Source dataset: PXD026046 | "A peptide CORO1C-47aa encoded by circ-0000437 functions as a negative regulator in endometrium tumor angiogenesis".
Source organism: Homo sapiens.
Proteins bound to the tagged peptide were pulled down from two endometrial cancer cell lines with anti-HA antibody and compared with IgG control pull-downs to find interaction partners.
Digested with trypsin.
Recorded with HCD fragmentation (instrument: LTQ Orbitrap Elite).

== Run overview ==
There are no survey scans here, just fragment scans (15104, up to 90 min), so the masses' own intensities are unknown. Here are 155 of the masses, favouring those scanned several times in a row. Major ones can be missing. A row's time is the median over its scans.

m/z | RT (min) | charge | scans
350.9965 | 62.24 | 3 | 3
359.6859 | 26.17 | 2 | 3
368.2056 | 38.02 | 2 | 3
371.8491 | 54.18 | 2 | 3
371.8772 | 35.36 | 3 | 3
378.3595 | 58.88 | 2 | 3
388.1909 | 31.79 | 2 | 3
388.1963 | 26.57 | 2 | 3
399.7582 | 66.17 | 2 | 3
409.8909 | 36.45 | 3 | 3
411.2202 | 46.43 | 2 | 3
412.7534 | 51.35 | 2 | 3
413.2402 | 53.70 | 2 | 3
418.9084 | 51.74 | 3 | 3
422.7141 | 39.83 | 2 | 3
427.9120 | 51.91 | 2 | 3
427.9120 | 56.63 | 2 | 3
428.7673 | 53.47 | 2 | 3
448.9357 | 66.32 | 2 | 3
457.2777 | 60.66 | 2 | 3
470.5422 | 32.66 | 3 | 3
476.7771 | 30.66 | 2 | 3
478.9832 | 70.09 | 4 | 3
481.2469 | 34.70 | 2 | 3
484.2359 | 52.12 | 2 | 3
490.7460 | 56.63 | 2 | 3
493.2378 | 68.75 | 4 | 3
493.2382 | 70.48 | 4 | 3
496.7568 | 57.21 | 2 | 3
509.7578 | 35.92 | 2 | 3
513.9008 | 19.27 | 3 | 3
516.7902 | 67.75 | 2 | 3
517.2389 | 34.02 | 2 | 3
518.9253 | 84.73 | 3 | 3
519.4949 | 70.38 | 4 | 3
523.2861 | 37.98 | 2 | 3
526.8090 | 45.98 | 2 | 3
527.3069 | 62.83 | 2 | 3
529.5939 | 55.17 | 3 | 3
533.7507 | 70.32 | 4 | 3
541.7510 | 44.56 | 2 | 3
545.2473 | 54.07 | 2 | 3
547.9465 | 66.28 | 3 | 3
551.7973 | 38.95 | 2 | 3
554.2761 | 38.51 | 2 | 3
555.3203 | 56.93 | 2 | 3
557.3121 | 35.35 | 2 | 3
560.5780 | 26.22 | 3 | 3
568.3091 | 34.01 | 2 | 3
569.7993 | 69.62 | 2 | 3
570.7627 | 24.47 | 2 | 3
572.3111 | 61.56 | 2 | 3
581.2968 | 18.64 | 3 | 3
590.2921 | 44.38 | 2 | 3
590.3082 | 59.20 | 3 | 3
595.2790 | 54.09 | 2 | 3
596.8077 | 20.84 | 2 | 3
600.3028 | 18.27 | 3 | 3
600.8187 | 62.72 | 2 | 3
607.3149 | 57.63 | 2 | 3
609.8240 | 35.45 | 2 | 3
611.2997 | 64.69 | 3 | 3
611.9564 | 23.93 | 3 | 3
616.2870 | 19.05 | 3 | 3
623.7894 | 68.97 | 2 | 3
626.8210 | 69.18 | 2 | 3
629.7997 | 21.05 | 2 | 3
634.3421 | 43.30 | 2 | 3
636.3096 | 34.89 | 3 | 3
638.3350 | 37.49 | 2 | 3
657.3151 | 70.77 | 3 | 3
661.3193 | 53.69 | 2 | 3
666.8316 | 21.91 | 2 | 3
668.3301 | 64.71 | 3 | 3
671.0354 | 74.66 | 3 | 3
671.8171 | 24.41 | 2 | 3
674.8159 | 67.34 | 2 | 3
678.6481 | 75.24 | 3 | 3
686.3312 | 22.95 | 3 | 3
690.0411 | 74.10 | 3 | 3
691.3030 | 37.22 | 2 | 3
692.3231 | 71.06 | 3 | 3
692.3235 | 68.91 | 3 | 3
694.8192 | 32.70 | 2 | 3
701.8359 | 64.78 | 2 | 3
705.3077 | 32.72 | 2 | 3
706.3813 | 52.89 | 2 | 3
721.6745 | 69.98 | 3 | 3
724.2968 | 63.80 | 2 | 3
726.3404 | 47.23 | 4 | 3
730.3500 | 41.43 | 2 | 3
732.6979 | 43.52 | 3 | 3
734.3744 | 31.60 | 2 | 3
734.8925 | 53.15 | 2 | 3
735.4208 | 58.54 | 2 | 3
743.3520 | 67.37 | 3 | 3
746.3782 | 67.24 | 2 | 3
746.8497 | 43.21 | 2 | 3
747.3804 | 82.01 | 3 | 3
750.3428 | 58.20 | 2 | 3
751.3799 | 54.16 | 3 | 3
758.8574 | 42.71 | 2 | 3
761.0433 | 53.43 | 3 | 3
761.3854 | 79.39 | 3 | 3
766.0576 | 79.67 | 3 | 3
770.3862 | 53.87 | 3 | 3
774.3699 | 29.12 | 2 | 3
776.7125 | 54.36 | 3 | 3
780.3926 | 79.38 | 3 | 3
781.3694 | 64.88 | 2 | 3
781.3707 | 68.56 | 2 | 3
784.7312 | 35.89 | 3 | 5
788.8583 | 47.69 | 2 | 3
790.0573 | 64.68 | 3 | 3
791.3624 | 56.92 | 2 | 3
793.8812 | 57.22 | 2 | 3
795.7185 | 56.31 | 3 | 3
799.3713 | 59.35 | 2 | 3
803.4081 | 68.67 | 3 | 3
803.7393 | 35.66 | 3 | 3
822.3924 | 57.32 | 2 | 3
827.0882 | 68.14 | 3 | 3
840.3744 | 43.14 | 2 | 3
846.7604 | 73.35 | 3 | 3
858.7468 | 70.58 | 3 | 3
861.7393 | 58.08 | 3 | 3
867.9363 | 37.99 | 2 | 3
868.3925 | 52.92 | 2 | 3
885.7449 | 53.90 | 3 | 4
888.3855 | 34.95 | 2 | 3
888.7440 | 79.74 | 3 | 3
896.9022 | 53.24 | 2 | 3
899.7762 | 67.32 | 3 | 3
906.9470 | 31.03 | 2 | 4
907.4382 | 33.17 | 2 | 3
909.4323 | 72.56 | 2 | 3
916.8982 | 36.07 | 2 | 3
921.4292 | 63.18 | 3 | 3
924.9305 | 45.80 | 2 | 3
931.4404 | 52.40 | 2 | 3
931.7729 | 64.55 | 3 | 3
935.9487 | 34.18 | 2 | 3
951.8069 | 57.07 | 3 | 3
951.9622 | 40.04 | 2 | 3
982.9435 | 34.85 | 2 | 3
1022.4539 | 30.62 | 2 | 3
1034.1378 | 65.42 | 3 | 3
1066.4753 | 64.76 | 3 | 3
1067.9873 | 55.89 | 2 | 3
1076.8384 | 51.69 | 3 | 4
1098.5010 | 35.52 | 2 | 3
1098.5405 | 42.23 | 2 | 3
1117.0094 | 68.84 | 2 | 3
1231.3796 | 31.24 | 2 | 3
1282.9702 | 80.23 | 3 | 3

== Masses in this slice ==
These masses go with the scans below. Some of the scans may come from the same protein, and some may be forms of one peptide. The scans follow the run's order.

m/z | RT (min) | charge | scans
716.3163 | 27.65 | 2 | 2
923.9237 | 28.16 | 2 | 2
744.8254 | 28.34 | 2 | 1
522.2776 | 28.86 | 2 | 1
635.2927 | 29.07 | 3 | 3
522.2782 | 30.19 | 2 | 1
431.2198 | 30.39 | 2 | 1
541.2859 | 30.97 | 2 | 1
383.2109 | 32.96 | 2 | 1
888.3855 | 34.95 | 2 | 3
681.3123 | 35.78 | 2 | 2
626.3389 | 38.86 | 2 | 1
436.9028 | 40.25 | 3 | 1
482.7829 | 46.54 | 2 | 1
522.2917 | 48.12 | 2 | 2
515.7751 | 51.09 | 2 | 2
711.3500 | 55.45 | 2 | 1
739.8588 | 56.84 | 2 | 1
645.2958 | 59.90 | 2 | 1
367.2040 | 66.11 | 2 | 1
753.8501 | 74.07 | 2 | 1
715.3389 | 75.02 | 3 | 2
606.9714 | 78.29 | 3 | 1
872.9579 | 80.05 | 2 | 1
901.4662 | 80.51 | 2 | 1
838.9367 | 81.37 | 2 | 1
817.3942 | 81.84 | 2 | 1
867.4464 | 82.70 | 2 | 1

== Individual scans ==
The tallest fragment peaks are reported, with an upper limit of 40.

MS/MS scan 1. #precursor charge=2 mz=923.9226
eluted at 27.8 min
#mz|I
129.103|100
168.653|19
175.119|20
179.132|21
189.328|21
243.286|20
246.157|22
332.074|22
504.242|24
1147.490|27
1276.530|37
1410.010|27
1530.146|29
Fragment matches:
* 175.12 = y(1)
* 246.16 = y(2)
* 504.24 = y(4)
* 1147.49 = y(9)
* 1276.53 = y(10)
Potential peptides:
  KNSLQEQQEEEEEAR (prob. 90%)

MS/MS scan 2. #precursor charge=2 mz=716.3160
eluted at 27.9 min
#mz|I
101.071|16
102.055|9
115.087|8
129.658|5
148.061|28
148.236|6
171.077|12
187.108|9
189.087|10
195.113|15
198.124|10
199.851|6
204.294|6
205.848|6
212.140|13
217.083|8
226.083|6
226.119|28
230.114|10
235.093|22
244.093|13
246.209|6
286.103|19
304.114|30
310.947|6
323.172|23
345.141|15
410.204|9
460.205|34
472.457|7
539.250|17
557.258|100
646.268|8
Fragment matches:
* 148.06 = y(1)
* 235.09 = y(2)
* 460.21 = y(4)
* 557.26 = y(5)
* 189.09 = b(2)
* 304.11 = b(3)
* 646.27 = b(6)
* 217.08 = y(2)-H2O
* 345.14 = y(3)-H2O
* 539.25 = y(5)-H2O
* 171.08 = b(2)-H2O
* 286.10 = b(3)-H2O
* 195.11 = PP internal
* 198.12 = QP-CO internal
* 226.08 = NE-H2O internal
* 226.12 = QP internal
* 230.11 = TQ internal
* 244.09 = NE internal
* 323.17 = QPP internal
* 410.20 = PPQS internal
* 101.07 = Q immonium
* 102.06 = E immonium
Potential peptides:
  TSDVNETQPPQSE (prob. 99%)

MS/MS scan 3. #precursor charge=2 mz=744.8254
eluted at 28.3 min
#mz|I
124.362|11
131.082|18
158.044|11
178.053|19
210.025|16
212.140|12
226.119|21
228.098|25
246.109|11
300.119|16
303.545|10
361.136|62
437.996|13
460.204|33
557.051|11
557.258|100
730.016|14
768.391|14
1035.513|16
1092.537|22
Fragment matches:
* 557.26 = y(5)
* 246.11 = b(2)
* 361.14 = b(3)
* 460.20 = b(4)
* 228.10 = b(2)-H2O
* 131.08 = a(1)
* 226.12 = QP internal
Potential peptides:
  (+57.02)-TSDVNETQPPQSE (prob. 40%)

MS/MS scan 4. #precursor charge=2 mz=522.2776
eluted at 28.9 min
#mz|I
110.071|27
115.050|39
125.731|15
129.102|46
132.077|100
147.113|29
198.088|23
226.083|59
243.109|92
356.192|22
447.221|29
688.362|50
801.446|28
Fragment matches:
* 147.11 = y(1)
* 447.22 = y(3)
* 688.36 = y(5)
* 801.45 = y(6)
* 243.11 = b(2)
* 356.19 = b(3)
* 129.10 = y(1)-H2O
* 226.08 = b(2)-NH3
Potential peptides:
  NQILQNE(+57.02)K (prob. 75%)

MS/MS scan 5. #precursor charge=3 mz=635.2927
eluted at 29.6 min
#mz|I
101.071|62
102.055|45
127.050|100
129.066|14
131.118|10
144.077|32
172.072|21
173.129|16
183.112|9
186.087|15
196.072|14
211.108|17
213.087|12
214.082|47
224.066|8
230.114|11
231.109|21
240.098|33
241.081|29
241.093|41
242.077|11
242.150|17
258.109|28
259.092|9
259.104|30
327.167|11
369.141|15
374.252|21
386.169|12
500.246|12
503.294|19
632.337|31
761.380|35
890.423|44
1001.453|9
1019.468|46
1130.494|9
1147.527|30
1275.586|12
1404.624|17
Fragment matches:
* 374.25 = y(3)
* 503.29 = y(4)
* 632.34 = y(5)
* 761.38 = y(6)
* 890.42 = y(7)
* 1019.47 = y(8)
* 1147.53 = y(9)
* 1275.59 = y(10)
* 1404.62 = y(11)
* 172.07 = b(1)
* 259.10 = b(2)
* 500.25 = b(4)
* 1001.45 = y(8)-H2O
* 1130.49 = y(9)-NH3
* 241.09 = b(2)-H2O
* 242.08 = b(2)-NH3
* 144.08 = a(1)
* 231.11 = a(2)
* 230.11 = QE-CO internal
* 240.10 = QE-H2O internal
* 241.08 = EE-H2O internal
* 242.15 = LQ internal
* 258.11 = QE internal
* 259.09 = EE internal
* 386.17 = QEQ internal
* 101.07 = Q immonium
* 102.06 = E immonium
Potential peptides:
  (+57.02)-NSLQEQQEEEEEARK (prob. 90%)

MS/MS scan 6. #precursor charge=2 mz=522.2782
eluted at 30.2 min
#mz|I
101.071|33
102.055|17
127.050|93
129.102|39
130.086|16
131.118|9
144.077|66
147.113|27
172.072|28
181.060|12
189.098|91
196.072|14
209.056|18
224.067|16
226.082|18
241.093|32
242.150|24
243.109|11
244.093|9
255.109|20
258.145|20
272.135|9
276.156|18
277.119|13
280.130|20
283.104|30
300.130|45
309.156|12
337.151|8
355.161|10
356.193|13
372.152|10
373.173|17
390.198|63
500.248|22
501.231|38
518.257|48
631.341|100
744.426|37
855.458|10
Fragment matches:
* 147.11 = y(1)
* 276.16 = y(2)
* 390.20 = y(3)
* 518.26 = y(4)
* 631.34 = y(5)
* 744.43 = y(6)
* 172.07 = b(1)
* 300.13 = b(2)
* 129.10 = y(1)-H2O
* 130.09 = y(1)-NH3
* 258.15 = y(2)-H2O
* 373.17 = y(3)-NH3
* 500.25 = y(4)-H2O
* 501.23 = y(4)-NH3
* 855.46 = y(7)-NH3
* 283.10 = b(2)-NH3
* 144.08 = a(1)
* 272.14 = a(2)
* 226.08 = NE-H2O internal
* 242.15 = QI internal
* 243.11 = QN internal
* 244.09 = NE internal
* 356.19 = LQN internal
* 372.15 = QNE internal
* 101.07 = Q immonium
* 102.06 = E immonium
Potential peptides:
  (+57.02)-NQILQNEK (prob. 90%)

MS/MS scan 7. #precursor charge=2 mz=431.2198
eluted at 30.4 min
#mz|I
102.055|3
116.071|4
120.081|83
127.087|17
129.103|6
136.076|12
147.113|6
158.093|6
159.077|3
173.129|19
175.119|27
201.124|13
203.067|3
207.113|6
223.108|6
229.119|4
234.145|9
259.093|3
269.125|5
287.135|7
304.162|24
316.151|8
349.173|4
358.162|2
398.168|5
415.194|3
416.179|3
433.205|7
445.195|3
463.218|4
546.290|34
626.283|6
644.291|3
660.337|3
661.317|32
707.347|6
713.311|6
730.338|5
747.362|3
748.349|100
Fragment matches:
* 175.12 = y(1)
* 304.16 = y(2)
* 433.21 = y(3)
* 546.29 = y(4)
* 661.32 = y(5)
* 748.35 = y(6)
* 201.12 = b(2)
* 316.15 = b(3)
* 158.09 = y(1)-NH3
* 287.14 = y(2)-NH3
* 415.19 = y(3)-H2O
* 416.18 = y(3)-NH3
* 644.29 = y(5)-NH3
* 730.34 = y(6)-H2O
* 173.13 = a(2)
* 203.07 = SD internal
* 229.12 = DL internal
* 259.09 = EE internal
* 358.16 = DLE internal
* 445.20 = SDLE internal
* 102.06 = E immonium
Potential peptides:
  ISDLEER (prob. 99%)

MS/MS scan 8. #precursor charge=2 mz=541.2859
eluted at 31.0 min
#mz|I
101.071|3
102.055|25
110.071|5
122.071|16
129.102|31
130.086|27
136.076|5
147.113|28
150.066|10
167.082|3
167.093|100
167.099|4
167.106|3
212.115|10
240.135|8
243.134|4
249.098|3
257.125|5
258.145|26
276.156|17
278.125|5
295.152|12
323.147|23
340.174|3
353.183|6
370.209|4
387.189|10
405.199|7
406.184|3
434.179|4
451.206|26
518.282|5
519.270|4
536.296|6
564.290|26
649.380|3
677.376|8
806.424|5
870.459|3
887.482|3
Fragment matches:
* 147.11 = y(1)
* 276.16 = y(2)
* 405.20 = y(3)
* 518.28 = y(4)
* 887.48 = y(7)
* 323.15 = b(2)
* 451.21 = b(3)
* 564.29 = b(4)
* 677.38 = b(5)
* 806.42 = b(6)
* 129.10 = y(1)-H2O
* 130.09 = y(1)-NH3
* 258.15 = y(2)-H2O
* 387.19 = y(3)-H2O
* 870.46 = y(7)-NH3
* 434.18 = b(3)-NH3
* 167.09 = a(1)
* 295.15 = a(2)
* 536.30 = a(4)
* 649.38 = a(5)
* 243.13 = LE internal
* 257.13 = QQ internal
* 370.21 = QQL internal
* 101.07 = Q immonium
* 102.06 = E immonium
* 110.07 = H immonium
Potential peptides:
  (+57.02)-HQQLLEEK (prob. 75%)
  H(+57.02)QQLLEEK (prob. 15%)
Same sequence; the site is what is uncertain.

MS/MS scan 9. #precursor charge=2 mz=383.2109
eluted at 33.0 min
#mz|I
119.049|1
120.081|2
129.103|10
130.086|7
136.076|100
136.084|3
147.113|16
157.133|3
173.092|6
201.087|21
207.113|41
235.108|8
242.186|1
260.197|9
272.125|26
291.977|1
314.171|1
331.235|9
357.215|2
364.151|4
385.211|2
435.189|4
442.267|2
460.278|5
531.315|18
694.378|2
Fragment matches:
* 147.11 = y(1)
* 260.20 = y(2)
* 331.24 = y(3)
* 460.28 = y(4)
* 531.32 = y(5)
* 694.38 = y(6)
* 235.11 = b(2)
* 435.19 = b(4)
* 129.10 = y(1)-H2O
* 130.09 = y(1)-NH3
* 242.19 = y(2)-H2O
* 442.27 = y(4)-H2O
* 207.11 = a(2)
* 173.09 = AE-CO internal
* 201.09 = AE internal
* 272.13 = AEA internal
* 314.17 = EAL internal
* 364.15 = YAE internal
* 385.21 = AEAL internal
* 136.08 = Y immonium
Potential peptides:
  AYAEALK (prob. 99%)

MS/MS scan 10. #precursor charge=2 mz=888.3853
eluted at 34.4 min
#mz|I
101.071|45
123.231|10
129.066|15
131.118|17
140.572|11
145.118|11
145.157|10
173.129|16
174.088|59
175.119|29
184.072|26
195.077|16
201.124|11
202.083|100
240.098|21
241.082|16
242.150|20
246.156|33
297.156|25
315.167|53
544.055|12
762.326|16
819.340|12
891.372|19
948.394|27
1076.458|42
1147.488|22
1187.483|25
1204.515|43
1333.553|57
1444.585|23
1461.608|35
Fragment matches:
* 175.12 = y(1)
* 246.16 = y(2)
* 762.33 = y(6)
* 948.39 = y(7)
* 1076.46 = y(8)
* 1204.52 = y(9)
* 1333.55 = y(10)
* 1461.61 = y(11)
* 202.08 = b(2)
* 315.17 = b(3)
* 1187.48 = y(9)-NH3
* 1444.59 = y(11)-NH3
* 184.07 = b(2)-H2O
* 297.16 = b(3)-H2O
* 174.09 = a(2)
* 173.13 = SL-CO internal
* 201.12 = SL internal
* 242.15 = LQ internal
* 101.07 = Q immonium
Potential peptides:
  NSLQEQQE(+57.02)EEEEAR (prob. 40%)
  NSLQEQQEEEEE(+57.02)AR (prob. 10%)
  NSLQEQQEE(+57.02)EEEAR (prob. 10%)
  NSLQEQQEEE(+57.02)EEAR (prob. 10%)
Same sequence; the site is what is uncertain.

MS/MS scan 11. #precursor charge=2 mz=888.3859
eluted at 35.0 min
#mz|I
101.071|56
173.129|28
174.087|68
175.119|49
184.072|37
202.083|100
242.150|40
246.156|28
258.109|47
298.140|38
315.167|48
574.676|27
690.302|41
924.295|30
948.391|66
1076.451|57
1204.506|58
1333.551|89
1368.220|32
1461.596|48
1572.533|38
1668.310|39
Fragment matches:
* 175.12 = y(1)
* 246.16 = y(2)
* 690.30 = y(5)
* 948.39 = y(7)
* 1076.45 = y(8)
* 1204.51 = y(9)
* 1333.55 = y(10)
* 1461.60 = y(11)
* 202.08 = b(2)
* 315.17 = b(3)
* 184.07 = b(2)-H2O
* 298.14 = b(3)-NH3
* 174.09 = a(2)
* 242.15 = LQ internal
* 258.11 = QE internal
* 101.07 = Q immonium
Potential peptides:
  NSLQEQQEEEEE(+57.02)AR (prob. 25%)
  NSLQEQQEEE(+57.02)EEAR (prob. 25%)
  NSLQEQQEEEE(+57.02)EAR (prob. 25%)
Same sequence; the site is what is uncertain.

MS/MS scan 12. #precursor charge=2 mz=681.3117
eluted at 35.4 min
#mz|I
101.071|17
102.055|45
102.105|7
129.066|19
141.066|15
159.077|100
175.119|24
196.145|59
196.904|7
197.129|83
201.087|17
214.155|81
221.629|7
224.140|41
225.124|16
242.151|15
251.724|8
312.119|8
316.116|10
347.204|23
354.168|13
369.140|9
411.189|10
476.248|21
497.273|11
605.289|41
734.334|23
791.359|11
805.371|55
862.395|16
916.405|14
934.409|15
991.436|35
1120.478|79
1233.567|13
Fragment matches:
* 175.12 = y(1)
* 347.20 = y(3)
* 476.25 = y(4)
* 605.29 = y(5)
* 734.33 = y(6)
* 805.37 = y(7)
* 934.41 = y(8)
* 1120.48 = y(9)
* 1233.57 = y(10)
* 242.15 = b(2)
* 916.41 = y(8)-H2O
* 224.14 = b(2)-H2O
* 225.12 = b(2)-NH3
* 411.19 = b(3)-NH3
* 101.07 = a(1)
* 214.16 = a(2)
* 201.09 = EA internal
* 316.12 = E(+57.02)E internal
* 102.06 = E immonium
Potential peptides:
  QLE(+57.02)EAEEEATR (prob. 55%)
  QLEE(+57.02)AEEEATR (prob. 20%)
Same sequence; the site is what is uncertain.

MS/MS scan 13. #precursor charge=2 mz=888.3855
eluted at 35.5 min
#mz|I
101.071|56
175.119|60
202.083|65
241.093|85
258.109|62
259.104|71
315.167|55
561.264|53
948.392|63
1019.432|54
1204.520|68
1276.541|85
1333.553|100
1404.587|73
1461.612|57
Fragment matches:
* 175.12 = y(1)
* 561.26 = y(4)
* 948.39 = y(7)
* 1204.52 = y(9)
* 1333.55 = y(10)
* 1461.61 = y(11)
* 202.08 = b(2)
* 315.17 = b(3)
* 258.11 = QE internal
* 101.07 = Q immonium
Potential peptides:
  NSLQEQQEEEEE(+57.02)AR (prob. 35%)
  NSLQEQQEEEE(+57.02)EAR (prob. 30%)
Same sequence; the site is what is uncertain.

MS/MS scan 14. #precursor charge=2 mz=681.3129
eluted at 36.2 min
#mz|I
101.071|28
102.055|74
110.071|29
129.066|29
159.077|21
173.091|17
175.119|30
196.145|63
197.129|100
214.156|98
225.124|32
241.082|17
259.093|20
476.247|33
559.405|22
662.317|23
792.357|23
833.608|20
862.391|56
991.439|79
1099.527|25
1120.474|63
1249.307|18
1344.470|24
Fragment matches:
* 175.12 = y(1)
* 476.25 = y(4)
* 662.32 = y(5)
* 862.39 = y(7)
* 991.44 = y(8)
* 1120.47 = y(9)
* 225.12 = b(2)-NH3
* 101.07 = a(1)
* 214.16 = a(2)
* 173.09 = AT internal
* 241.08 = EE-H2O internal
* 259.09 = EE internal
* 102.06 = E immonium
Potential peptides:
  QLEEAEE(+57.02)EATR (prob. 70%)

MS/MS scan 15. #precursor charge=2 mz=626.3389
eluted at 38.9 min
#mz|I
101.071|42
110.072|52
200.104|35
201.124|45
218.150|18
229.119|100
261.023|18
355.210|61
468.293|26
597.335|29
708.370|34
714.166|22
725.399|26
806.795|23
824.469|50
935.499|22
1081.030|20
Fragment matches:
* 218.15 = y(2)
* 355.21 = y(3)
* 468.29 = y(4)
* 597.34 = y(5)
* 725.40 = y(6)
* 824.47 = y(7)
* 229.12 = b(2)
* 708.37 = y(6)-NH3
* 935.50 = y(8)-NH3
* 201.12 = a(2)
* 200.10 = AQ internal
* 101.07 = Q immonium
* 110.07 = H immonium
Potential peptides:
  LDAQVQELHAK (prob. 99%)

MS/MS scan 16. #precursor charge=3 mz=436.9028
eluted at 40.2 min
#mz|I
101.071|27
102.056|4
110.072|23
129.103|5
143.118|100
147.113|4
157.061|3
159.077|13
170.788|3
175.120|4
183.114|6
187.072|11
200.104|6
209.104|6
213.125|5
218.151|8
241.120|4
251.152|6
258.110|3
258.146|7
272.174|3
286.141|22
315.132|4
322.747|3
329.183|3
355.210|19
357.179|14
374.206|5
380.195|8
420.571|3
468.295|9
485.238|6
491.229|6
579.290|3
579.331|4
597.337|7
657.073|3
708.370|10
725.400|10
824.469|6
Compared with scan 15, the neutral mass is about 57.02 Da heavier. Shared peaks include that scan's y(2), y(3), y(4), y(5), y(6) and y(7). Shifted by that mass: scan 15's b(2) to 286.14.
Fragment matches:
* 147.11 = y(1)
* 218.15 = y(2)
* 355.21 = y(3)
* 468.30 = y(4)
* 597.34 = y(5)
* 725.40 = y(6)
* 824.47 = y(7)
* 286.14 = b(2)
* 357.18 = b(3)
* 485.24 = b(4)
* 129.10 = y(1)-H2O
* 579.33 = y(5)-H2O
* 708.37 = y(6)-NH3
* 143.12 = a(1)
* 258.15 = a(2)
* 329.18 = a(3)
* 159.08 = DA-CO internal
* 187.07 = DA internal
* 200.10 = AQ internal
* 209.10 = HA internal
* 251.15 = LH internal
* 258.11 = QE internal
* 315.13 = DAQ internal
* 380.20 = ELH internal
* 101.07 = Q immonium
* 102.06 = E immonium
* 110.07 = H immonium
Potential peptides:
  (+57.02)-LDAQVQELHAK (prob. 70%)

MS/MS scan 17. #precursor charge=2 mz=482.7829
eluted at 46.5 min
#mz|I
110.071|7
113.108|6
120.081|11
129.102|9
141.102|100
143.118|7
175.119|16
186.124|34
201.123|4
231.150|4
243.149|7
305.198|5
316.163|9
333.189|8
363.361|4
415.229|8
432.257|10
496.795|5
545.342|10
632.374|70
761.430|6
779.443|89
Fragment matches:
* 175.12 = y(1)
* 432.26 = y(4)
* 545.34 = y(5)
* 779.44 = y(7)
* 186.12 = b(1)
* 333.19 = b(2)
* 632.37 = b(5)
* 415.23 = y(4)-NH3
* 761.43 = y(7)-H2O
* 316.16 = b(2)-NH3
* 305.20 = a(2)
* 201.12 = SI internal
* 120.08 = F immonium
Potential peptides:
  (+57.02)-KFSIVGTR (prob. 90%)

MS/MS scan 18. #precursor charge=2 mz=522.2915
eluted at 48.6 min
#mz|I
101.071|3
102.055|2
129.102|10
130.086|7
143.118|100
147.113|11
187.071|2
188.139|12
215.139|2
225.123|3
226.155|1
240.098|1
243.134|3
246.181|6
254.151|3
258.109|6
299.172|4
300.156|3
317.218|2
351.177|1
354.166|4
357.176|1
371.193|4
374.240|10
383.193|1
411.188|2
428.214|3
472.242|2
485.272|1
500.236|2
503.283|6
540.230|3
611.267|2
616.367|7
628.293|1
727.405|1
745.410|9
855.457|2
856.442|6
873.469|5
Fragment matches:
* 147.11 = y(1)
* 246.18 = y(2)
* 317.22 = y(3)
* 374.24 = y(4)
* 503.28 = y(5)
* 616.37 = y(6)
* 745.41 = y(7)
* 873.47 = y(8)
* 299.17 = b(2)
* 428.21 = b(3)
* 129.10 = y(1)-H2O
* 130.09 = y(1)-NH3
* 485.27 = y(5)-H2O
* 727.41 = y(7)-H2O
* 855.46 = y(8)-H2O
* 856.44 = y(8)-NH3
* 411.19 = b(3)-NH3
* 143.12 = a(1)
* 187.07 = EG internal
* 215.14 = EL-CO internal
* 225.12 = EL-H2O internal
* 240.10 = QE-H2O internal
* 243.13 = EL internal
* 258.11 = QE internal
* 300.16 = LEG internal
* 357.18 = EGAV internal
* 371.19 = QEL internal
* 500.24 = QELE internal
* 101.07 = Q immonium
* 102.06 = E immonium
Potential peptides:
  (+57.02)-LQELEGAVK (prob. 90%)

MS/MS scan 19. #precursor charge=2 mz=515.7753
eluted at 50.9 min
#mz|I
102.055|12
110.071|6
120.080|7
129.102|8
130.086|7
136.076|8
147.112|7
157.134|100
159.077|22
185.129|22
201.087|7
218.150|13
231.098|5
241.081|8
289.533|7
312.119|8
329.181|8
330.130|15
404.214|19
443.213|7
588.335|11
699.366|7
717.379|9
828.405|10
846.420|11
Fragment matches:
* 147.11 = y(1)
* 218.15 = y(2)
* 404.21 = y(3)
* 588.34 = y(5)
* 717.38 = y(6)
* 846.42 = y(7)
* 185.13 = b(2)
* 443.21 = b(4)
* 129.10 = y(1)-H2O
* 130.09 = y(1)-NH3
* 699.37 = y(6)-H2O
* 828.41 = y(7)-H2O
* 157.13 = a(2)
* 201.09 = EA internal
* 312.12 = EEA-H2O internal
* 330.13 = EEA internal
* 102.06 = E immonium
Potential peptides:
  ALEEALE(+57.02)AK (prob. 90%)

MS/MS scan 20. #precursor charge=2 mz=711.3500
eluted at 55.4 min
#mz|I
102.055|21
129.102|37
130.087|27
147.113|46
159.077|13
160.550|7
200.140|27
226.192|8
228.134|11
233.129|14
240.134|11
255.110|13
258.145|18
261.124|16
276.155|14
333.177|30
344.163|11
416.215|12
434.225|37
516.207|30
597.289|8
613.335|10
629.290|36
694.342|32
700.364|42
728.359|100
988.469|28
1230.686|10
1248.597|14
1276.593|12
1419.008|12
Fragment matches:
* 147.11 = y(1)
* 276.16 = y(2)
* 333.18 = y(3)
* 434.23 = y(4)
* 597.29 = y(5)
* 694.34 = y(6)
* 516.21 = b(4)
* 629.29 = b(5)
* 728.36 = b(6)
* 988.47 = b(8)
* 129.10 = y(1)-H2O
* 130.09 = y(1)-NH3
* 258.15 = y(2)-H2O
* 416.22 = y(4)-H2O
* 255.11 = b(2)-NH3
* 700.36 = a(6)
* 159.08 = TG internal
* 233.13 = PY-CO internal
* 261.12 = PY internal
* 102.06 = E immonium
Potential peptides:
  DREDLVPYTGEK (prob. 99%)

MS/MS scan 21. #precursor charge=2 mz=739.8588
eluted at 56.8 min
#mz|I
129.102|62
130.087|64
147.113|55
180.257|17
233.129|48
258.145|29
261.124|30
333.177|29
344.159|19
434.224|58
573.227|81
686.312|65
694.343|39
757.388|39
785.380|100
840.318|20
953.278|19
Compared with scan 20, this peptide measures about 57.02 Da heavier. Recurring here: that scan's y(1), y(3), y(4) and y(6). Moved by the same mass: that scan's b(4) to 573.23, b(5) to 686.31, b(6) to 785.38.
Fragment matches:
* 147.11 = y(1)
* 333.18 = y(3)
* 434.22 = y(4)
* 694.34 = y(6)
* 573.23 = b(4)
* 686.31 = b(5)
* 785.38 = b(6)
* 129.10 = y(1)-H2O
* 130.09 = y(1)-NH3
* 258.15 = y(2)-H2O
* 757.39 = a(6)
* 233.13 = PY-CO internal
* 261.12 = PY internal
Potential peptides:
  (+57.02)-DREDLVPYTGEK (prob. 55%)
  DRE(+57.02)DLVPYTGEK (prob. 5%)
  D(+57.02)REDLVPYTGEK (prob. 5%)
Same sequence; the site is what is uncertain.

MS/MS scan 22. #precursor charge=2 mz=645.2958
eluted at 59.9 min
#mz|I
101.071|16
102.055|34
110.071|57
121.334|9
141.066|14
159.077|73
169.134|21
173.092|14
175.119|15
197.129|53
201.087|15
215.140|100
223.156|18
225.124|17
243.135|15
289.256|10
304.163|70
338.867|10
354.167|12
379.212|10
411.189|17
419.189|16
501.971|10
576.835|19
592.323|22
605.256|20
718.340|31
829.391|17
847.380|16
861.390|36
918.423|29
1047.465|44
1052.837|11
Fragment matches:
* 175.12 = y(1)
* 304.16 = y(2)
* 419.19 = y(3)
* 605.26 = y(4)
* 718.34 = y(5)
* 847.38 = y(6)
* 918.42 = y(7)
* 1047.47 = y(8)
* 243.14 = b(2)
* 225.12 = b(2)-H2O
* 354.17 = b(3)-H2O
* 102.06 = a(1)
* 215.14 = a(2)
* 173.09 = EA-CO internal
* 201.09 = EA internal
Potential peptides:
  ELEAELE(+57.02)DER (prob. 75%)

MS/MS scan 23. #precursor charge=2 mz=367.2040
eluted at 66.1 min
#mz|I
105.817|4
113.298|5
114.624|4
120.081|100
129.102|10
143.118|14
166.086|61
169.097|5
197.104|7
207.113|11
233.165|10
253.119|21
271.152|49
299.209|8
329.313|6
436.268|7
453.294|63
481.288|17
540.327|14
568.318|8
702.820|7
Fragment matches:
* 166.09 = y(1)
* 253.12 = y(2)
* 271.15 = b(3)
* 481.29 = b(5)
* 568.32 = b(6)
* 197.10 = b(2)-NH3
* 453.29 = a(5)
* 540.33 = a(6)
* 120.08 = F immonium
Potential peptides:
  RGGPISF (prob. 85%)

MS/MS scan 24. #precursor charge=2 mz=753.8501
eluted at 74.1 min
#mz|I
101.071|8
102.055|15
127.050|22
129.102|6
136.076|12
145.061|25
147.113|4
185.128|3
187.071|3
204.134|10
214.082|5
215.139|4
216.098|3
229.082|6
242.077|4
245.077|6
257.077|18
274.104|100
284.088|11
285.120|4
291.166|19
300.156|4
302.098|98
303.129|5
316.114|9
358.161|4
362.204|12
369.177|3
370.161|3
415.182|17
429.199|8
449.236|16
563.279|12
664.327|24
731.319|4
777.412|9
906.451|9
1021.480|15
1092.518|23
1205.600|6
Fragment matches:
* 147.11 = y(1)
* 204.13 = y(2)
* 291.17 = y(3)
* 362.20 = y(4)
* 449.24 = y(5)
* 563.28 = y(6)
* 664.33 = y(7)
* 777.41 = y(8)
* 906.45 = y(9)
* 1021.48 = y(10)
* 1092.52 = y(11)
* 1205.60 = y(12)
* 302.10 = b(2)
* 415.18 = b(3)
* 129.10 = y(1)-H2O
* 284.09 = b(2)-H2O
* 145.06 = a(1)
* 274.10 = a(2)
* 185.13 = LA internal
* 187.07 = AD internal
* 215.14 = IT internal
* 216.10 = TN internal
* 245.08 = DE internal
* 285.12 = TNS-H2O internal
* 300.16 = LAD internal
* 303.13 = TNS internal
* 316.11 = ADE internal
* 358.16 = DEI internal
* 429.20 = ELAD internal
* 102.06 = E immonium
Potential peptides:
  (+57.02)-DELADEITNSASGK (prob. 40%)
  DE(+57.02)LADEITNSASGK (prob. 20%)
  D(+57.02)ELADEITNSASGK (prob. 15%)
Same sequence; the site is what is uncertain.

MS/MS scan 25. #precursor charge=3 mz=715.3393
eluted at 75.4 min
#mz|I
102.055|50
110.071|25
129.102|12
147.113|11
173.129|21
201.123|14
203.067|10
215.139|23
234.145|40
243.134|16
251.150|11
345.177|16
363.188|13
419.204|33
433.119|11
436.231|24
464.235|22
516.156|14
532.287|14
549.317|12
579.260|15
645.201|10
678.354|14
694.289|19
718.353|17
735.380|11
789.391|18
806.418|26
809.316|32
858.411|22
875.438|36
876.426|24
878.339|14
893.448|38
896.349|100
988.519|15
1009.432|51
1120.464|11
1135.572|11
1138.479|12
Fragment matches:
* 147.11 = y(1)
* 234.15 = y(2)
* 363.19 = y(3)
* 464.24 = y(4)
* 579.26 = y(5)
* 694.29 = y(6)
* 809.32 = y(7)
* 896.35 = y(8)
* 1009.43 = y(9)
* 1138.48 = y(10)
* 436.23 = b(3)
* 549.32 = b(4)
* 678.35 = b(5)
* 735.38 = b(6)
* 806.42 = b(7)
* 893.45 = b(8)
* 1135.57 = b(10)
* 129.10 = y(1)-H2O
* 345.18 = y(3)-H2O
* 878.34 = y(8)-H2O
* 1120.46 = y(10)-H2O
* 419.20 = b(3)-NH3
* 532.29 = b(4)-NH3
* 718.35 = b(6)-NH3
* 789.39 = b(7)-NH3
* 875.44 = b(8)-H2O
* 876.43 = b(8)-NH3
* 988.52 = b(9)-H2O
* 173.13 = SL-CO internal
* 201.12 = SL internal
* 203.07 = SD internal
* 215.14 = LE-CO internal
* 243.13 = LE internal
* 251.15 = LH internal
* 433.12 = SDDD internal
* 102.06 = E immonium
* 110.07 = H immonium
Potential peptides:
  (+57.02)-QLHLEGASLELSDDDTESK (prob. 55%)
  QLH(+57.02)LEGASLELSDDDTESK (prob. 15%)
Same sequence; the site is what is uncertain.

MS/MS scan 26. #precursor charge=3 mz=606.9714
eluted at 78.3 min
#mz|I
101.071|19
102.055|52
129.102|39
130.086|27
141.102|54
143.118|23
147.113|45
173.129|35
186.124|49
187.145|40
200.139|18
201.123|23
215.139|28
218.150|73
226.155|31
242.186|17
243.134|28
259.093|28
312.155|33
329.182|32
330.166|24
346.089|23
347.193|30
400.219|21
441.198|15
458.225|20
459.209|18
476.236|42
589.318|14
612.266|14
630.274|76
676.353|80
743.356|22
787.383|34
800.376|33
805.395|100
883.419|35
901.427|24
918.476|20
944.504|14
Fragment matches:
* 147.11 = y(1)
* 218.15 = y(2)
* 347.19 = y(3)
* 476.24 = y(4)
* 589.32 = y(5)
* 676.35 = y(6)
* 805.40 = y(7)
* 918.48 = y(8)
* 186.12 = b(1)
* 400.22 = b(3)
* 630.27 = b(5)
* 743.36 = b(6)
* 800.38 = b(7)
* 901.43 = b(8)
* 129.10 = y(1)-H2O
* 130.09 = y(1)-NH3
* 200.14 = y(2)-H2O
* 201.12 = y(2)-NH3
* 329.18 = y(3)-H2O
* 330.17 = y(3)-NH3
* 458.23 = y(4)-H2O
* 459.21 = y(4)-NH3
* 787.38 = y(7)-H2O
* 612.27 = b(5)-H2O
* 883.42 = b(8)-H2O
* 187.15 = TI-CO internal
* 215.14 = TI internal
* 243.13 = IE internal
* 259.09 = EE internal
* 346.09 = DDD internal
* 102.06 = E immonium
Potential peptides:
  (+57.02)-KVDDDLGTIESLEEAK (prob. 90%)

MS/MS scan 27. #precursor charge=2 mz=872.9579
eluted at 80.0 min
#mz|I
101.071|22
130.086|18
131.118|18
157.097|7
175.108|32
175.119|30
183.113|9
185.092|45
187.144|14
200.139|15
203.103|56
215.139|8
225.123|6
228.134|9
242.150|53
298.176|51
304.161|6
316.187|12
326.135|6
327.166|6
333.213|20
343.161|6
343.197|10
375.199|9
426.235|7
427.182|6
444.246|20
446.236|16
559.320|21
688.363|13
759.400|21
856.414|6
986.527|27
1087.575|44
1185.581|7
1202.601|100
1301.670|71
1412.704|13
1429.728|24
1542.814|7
Fragment matches:
* 175.12 = y(1)
* 304.16 = y(2)
* 375.20 = y(3)
* 446.24 = y(4)
* 559.32 = y(5)
* 688.36 = y(6)
* 1087.58 = y(10)
* 1202.60 = y(11)
* 1301.67 = y(12)
* 1429.73 = y(13)
* 1542.81 = y(14)
* 203.10 = b(2)
* 316.19 = b(3)
* 444.25 = b(4)
* 856.41 = y(8)-NH3
* 1185.58 = y(11)-NH3
* 1412.70 = y(13)-NH3
* 185.09 = b(2)-H2O
* 298.18 = b(3)-H2O
* 426.24 = b(4)-H2O
* 175.11 = a(2)
* 187.14 = TL-CO internal
* 200.14 = QV-CO internal
* 215.14 = TL internal
* 228.13 = QV internal
* 242.15 = LQ internal
* 343.16 = QVD internal
* 343.20 = TLQ internal
* 101.07 = Q immonium
Potential peptides:
  TTLQVDTLNAELAAER (prob. 99%)

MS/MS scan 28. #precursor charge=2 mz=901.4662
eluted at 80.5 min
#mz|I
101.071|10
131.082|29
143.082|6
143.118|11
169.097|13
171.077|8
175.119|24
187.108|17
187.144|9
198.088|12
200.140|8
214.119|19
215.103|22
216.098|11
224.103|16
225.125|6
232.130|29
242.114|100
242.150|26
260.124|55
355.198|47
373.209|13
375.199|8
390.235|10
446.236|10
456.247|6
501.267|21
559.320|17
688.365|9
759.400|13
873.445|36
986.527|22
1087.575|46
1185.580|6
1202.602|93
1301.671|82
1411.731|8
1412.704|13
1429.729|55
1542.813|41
Compared with scan 27, this peptide measures about 57.02 Da heavier. The peaks in common include that scan's y(4), y(5), y(6), y(10), y(11), y(12), y(13) and y(14). Shifted by that mass: that scan's b(2) to 260.12, b(3) to 373.21, b(4) to 501.27.
Fragment matches:
* 175.12 = y(1)
* 375.20 = y(3)
* 446.24 = y(4)
* 559.32 = y(5)
* 688.37 = y(6)
* 759.40 = y(7)
* 873.45 = y(8)
* 986.53 = y(9)
* 1087.58 = y(10)
* 1202.60 = y(11)
* 1301.67 = y(12)
* 1429.73 = y(13)
* 1542.81 = y(14)
* 260.12 = b(2)
* 373.21 = b(3)
* 501.27 = b(4)
* 1185.58 = y(11)-NH3
* 1411.73 = y(13)-H2O
* 1412.70 = y(13)-NH3
* 242.11 = b(2)-H2O
* 355.20 = b(3)-H2O
* 131.08 = a(1)
* 232.13 = a(2)
* 143.08 = AA internal
* 187.11 = VD-CO internal
* 215.10 = VD internal
* 242.15 = LQ internal
* 456.25 = LQVD internal
* 101.07 = Q immonium
Potential peptides:
  (+57.02)-TTLQVDTLNAELAAER (prob. 70%)

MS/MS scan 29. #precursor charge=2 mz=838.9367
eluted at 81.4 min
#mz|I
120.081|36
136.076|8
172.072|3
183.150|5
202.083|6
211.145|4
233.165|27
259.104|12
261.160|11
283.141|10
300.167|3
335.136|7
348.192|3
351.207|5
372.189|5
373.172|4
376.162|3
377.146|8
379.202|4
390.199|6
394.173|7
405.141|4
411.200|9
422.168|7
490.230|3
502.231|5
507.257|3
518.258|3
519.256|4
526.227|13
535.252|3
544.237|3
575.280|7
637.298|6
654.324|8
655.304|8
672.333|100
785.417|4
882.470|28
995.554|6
Fragment matches:
* 390.20 = y(3)
* 518.26 = y(4)
* 575.28 = y(5)
* 672.33 = y(6)
* 785.42 = y(7)
* 882.47 = y(8)
* 995.55 = y(9)
* 261.16 = b(2)
* 348.19 = b(3)
* 519.26 = b(5)
* 372.19 = y(3)-H2O
* 373.17 = y(3)-NH3
* 654.32 = y(6)-H2O
* 655.30 = y(6)-NH3
* 502.23 = b(5)-NH3
* 233.17 = a(2)
* 172.07 = NG internal
* 183.15 = IP-CO internal
* 202.08 = SN internal
* 211.15 = IP internal
* 259.10 = SNG internal
* 283.14 = PGQ internal
* 335.14 = NGY internal
* 411.20 = PGQQ internal
* 422.17 = SNGY internal
* 526.23 = PGQQD internal
* 120.08 = F immonium
* 136.08 = Y immonium
Potential peptides:
  FLSNGYIPIPGQQDK (prob. 99%)

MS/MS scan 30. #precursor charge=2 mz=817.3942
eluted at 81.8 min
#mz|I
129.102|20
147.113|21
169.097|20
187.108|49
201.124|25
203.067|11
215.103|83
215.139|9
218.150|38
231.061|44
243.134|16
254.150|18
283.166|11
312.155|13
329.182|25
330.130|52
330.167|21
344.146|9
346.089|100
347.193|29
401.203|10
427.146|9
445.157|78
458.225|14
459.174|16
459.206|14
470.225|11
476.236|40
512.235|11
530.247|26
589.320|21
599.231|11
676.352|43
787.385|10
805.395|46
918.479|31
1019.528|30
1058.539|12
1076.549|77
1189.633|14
Compared with scan 26, this peptide measures about 185.12 Da lighter. Shared peaks include scan 26's y(1), y(2), y(3), y(4), y(5), y(6), y(7) and y(8). Moved by the same mass: scan 26's b(3) to 215.10 (b(2) here), b(5) to 445.16 (b(4) here).
Fragment matches:
* 147.11 = y(1)
* 218.15 = y(2)
* 347.19 = y(3)
* 476.24 = y(4)
* 589.32 = y(5)
* 676.35 = y(6)
* 805.40 = y(7)
* 918.48 = y(8)
* 1019.53 = y(9)
* 1076.55 = y(10)
* 1189.63 = y(11)
* 215.10 = b(2)
* 330.13 = b(3)
* 445.16 = b(4)
* 129.10 = y(1)-H2O
* 201.12 = y(2)-NH3
* 329.18 = y(3)-H2O
* 330.17 = y(3)-NH3
* 458.23 = y(4)-H2O
* 459.21 = y(4)-NH3
* 787.39 = y(7)-H2O
* 1058.54 = y(10)-H2O
* 427.15 = b(4)-H2O
* 187.11 = a(2)
* 203.07 = DD-CO internal
* 215.14 = TI internal
* 231.06 = DD internal
* 243.13 = IE internal
* 344.15 = DDL internal
* 346.09 = DDD internal
* 401.20 = GTIE internal
* 459.17 = DDDL internal
Potential peptides:
  VDDDLGTIESLEEAK (prob. 99%)

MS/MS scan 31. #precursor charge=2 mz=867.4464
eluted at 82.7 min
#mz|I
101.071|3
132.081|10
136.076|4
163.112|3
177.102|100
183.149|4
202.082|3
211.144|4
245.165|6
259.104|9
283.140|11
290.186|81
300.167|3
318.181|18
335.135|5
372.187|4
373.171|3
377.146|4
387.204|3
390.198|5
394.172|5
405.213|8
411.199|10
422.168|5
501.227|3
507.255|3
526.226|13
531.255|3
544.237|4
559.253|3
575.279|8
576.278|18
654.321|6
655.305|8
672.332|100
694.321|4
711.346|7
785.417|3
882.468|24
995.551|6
Compared with scan 29, this peptide measures about 57.02 Da heavier. Recurring here: scan 29's y(3), y(5), y(6), y(7), y(8) and y(9). Moved by the same mass: scan 29's b(2) to 318.18, b(3) to 405.21, b(5) to 576.28.
Fragment matches:
* 390.20 = y(3)
* 575.28 = y(5)
* 672.33 = y(6)
* 785.42 = y(7)
* 882.47 = y(8)
* 995.55 = y(9)
* 318.18 = b(2)
* 405.21 = b(3)
* 576.28 = b(5)
* 372.19 = y(3)-H2O
* 373.17 = y(3)-NH3
* 501.23 = y(4)-NH3
* 654.32 = y(6)-H2O
* 655.31 = y(6)-NH3
* 387.20 = b(3)-H2O
* 559.25 = b(5)-NH3
* 177.10 = a(1)
* 290.19 = a(2)
* 183.15 = IP-CO internal
* 202.08 = SN internal
* 211.14 = IP internal
* 259.10 = SNG internal
* 283.14 = PGQ internal
* 335.14 = NGY internal
* 411.20 = PGQQ internal
* 422.17 = SNGY internal
* 526.23 = PGQQD internal
* 101.07 = Q immonium
* 136.08 = Y immonium
Potential peptides:
  (+57.02)-FLSNGYIPIPGQQDK (prob. 75%)

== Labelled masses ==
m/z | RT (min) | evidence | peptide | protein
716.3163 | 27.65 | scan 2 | TSDVNETQPPQSE | MYH10
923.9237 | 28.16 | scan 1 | KNSLQEQQEEEEEAR | MYH10
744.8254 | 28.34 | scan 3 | (+57.02)-TSDVNETQPPQSE (only a guess) | MYH10, if the peptide is right
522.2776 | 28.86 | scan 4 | NQILQNE(+57.02)K (uncertain) | MYH10, if the peptide is right
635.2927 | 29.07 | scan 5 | (+57.02)-NSLQEQQEEEEEARK | MYH10
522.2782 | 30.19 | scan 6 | (+57.02)-NQILQNEK | MYH10
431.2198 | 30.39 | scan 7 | ISDLEER | MYH10 (or a close relative)
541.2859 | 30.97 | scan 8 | (+57.02)-HQQLLEEK (site uncertain) | MYH10
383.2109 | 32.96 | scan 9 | AYAEALK | TMOD1
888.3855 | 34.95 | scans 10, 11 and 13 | NSLQEQQE(+57.02)EEEEAR (only a guess) | MYH10, if the peptide is right
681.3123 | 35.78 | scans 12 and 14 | QLEEAEE(+57.02)EATR (uncertain) | MYH10, if the peptide is right
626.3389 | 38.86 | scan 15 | LDAQVQELHAK | MYH10
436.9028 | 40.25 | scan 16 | (+57.02)-LDAQVQELHAK (uncertain) | MYH10, if the peptide is right
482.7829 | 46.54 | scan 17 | (+57.02)-KFSIVGTR | TMOD1
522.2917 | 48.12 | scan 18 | (+57.02)-LQELEGAVK | MYH10
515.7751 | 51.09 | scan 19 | ALEEALE(+57.02)AK | MYH10 (or a close relative)
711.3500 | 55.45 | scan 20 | DREDLVPYTGEK | TMOD1
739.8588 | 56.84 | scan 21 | (+57.02)-DREDLVPYTGEK (uncertain) | TMOD1, if the peptide is right
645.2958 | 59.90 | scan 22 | ELEAELE(+57.02)DER (uncertain) | MYH10, if the peptide is right
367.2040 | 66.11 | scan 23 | RGGPISF | MYH10
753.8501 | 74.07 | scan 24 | (+57.02)-DELADEITNSASGK (only a guess) | MYH10, if the peptide is right
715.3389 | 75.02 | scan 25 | (+57.02)-QLHLEGASLELSDDDTESK (uncertain) | MYH10, if the peptide is right
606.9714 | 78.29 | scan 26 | (+57.02)-KVDDDLGTIESLEEAK | MYH10
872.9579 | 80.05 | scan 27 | TTLQVDTLNAELAAER | MYH10
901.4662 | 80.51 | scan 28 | (+57.02)-TTLQVDTLNAELAAER (uncertain) | MYH10, if the peptide is right
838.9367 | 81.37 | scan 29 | FLSNGYIPIPGQQDK | MYH10
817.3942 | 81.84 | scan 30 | VDDDLGTIESLEEAK | MYH10
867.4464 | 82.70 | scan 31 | (+57.02)-FLSNGYIPIPGQQDK (uncertain) | MYH10, if the peptide is right

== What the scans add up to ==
- Scans 1, 2, 5, 6, 7, 8, 15, 18, 19, 23, 26, 27, 29 and 30: 14 peptides of Myosin-10 (MYH10, P35580). These scans cover residues 309-323, 882-889, 938-945, 1036-1042, 1257-1267, 1345-1360, 1379-1394, 1491-1499, 1762-1777, 1801-1809, 1930-1936 and 1964-1976 of its 1976 residues. 2 of the peptides could also come from a close relative. Scans 3, 4, 10, 11, 12, 13, 14, 16, 22, 24, 25, 28 and 31 may belong here too.
- Scans 9, 17 and 20: 3 peptides of Tropomodulin-1 (TMOD1, P28289). These scans cover residues 80-91, 215-221 and 228-235 of its 359 residues. Scan 21 may belong here too.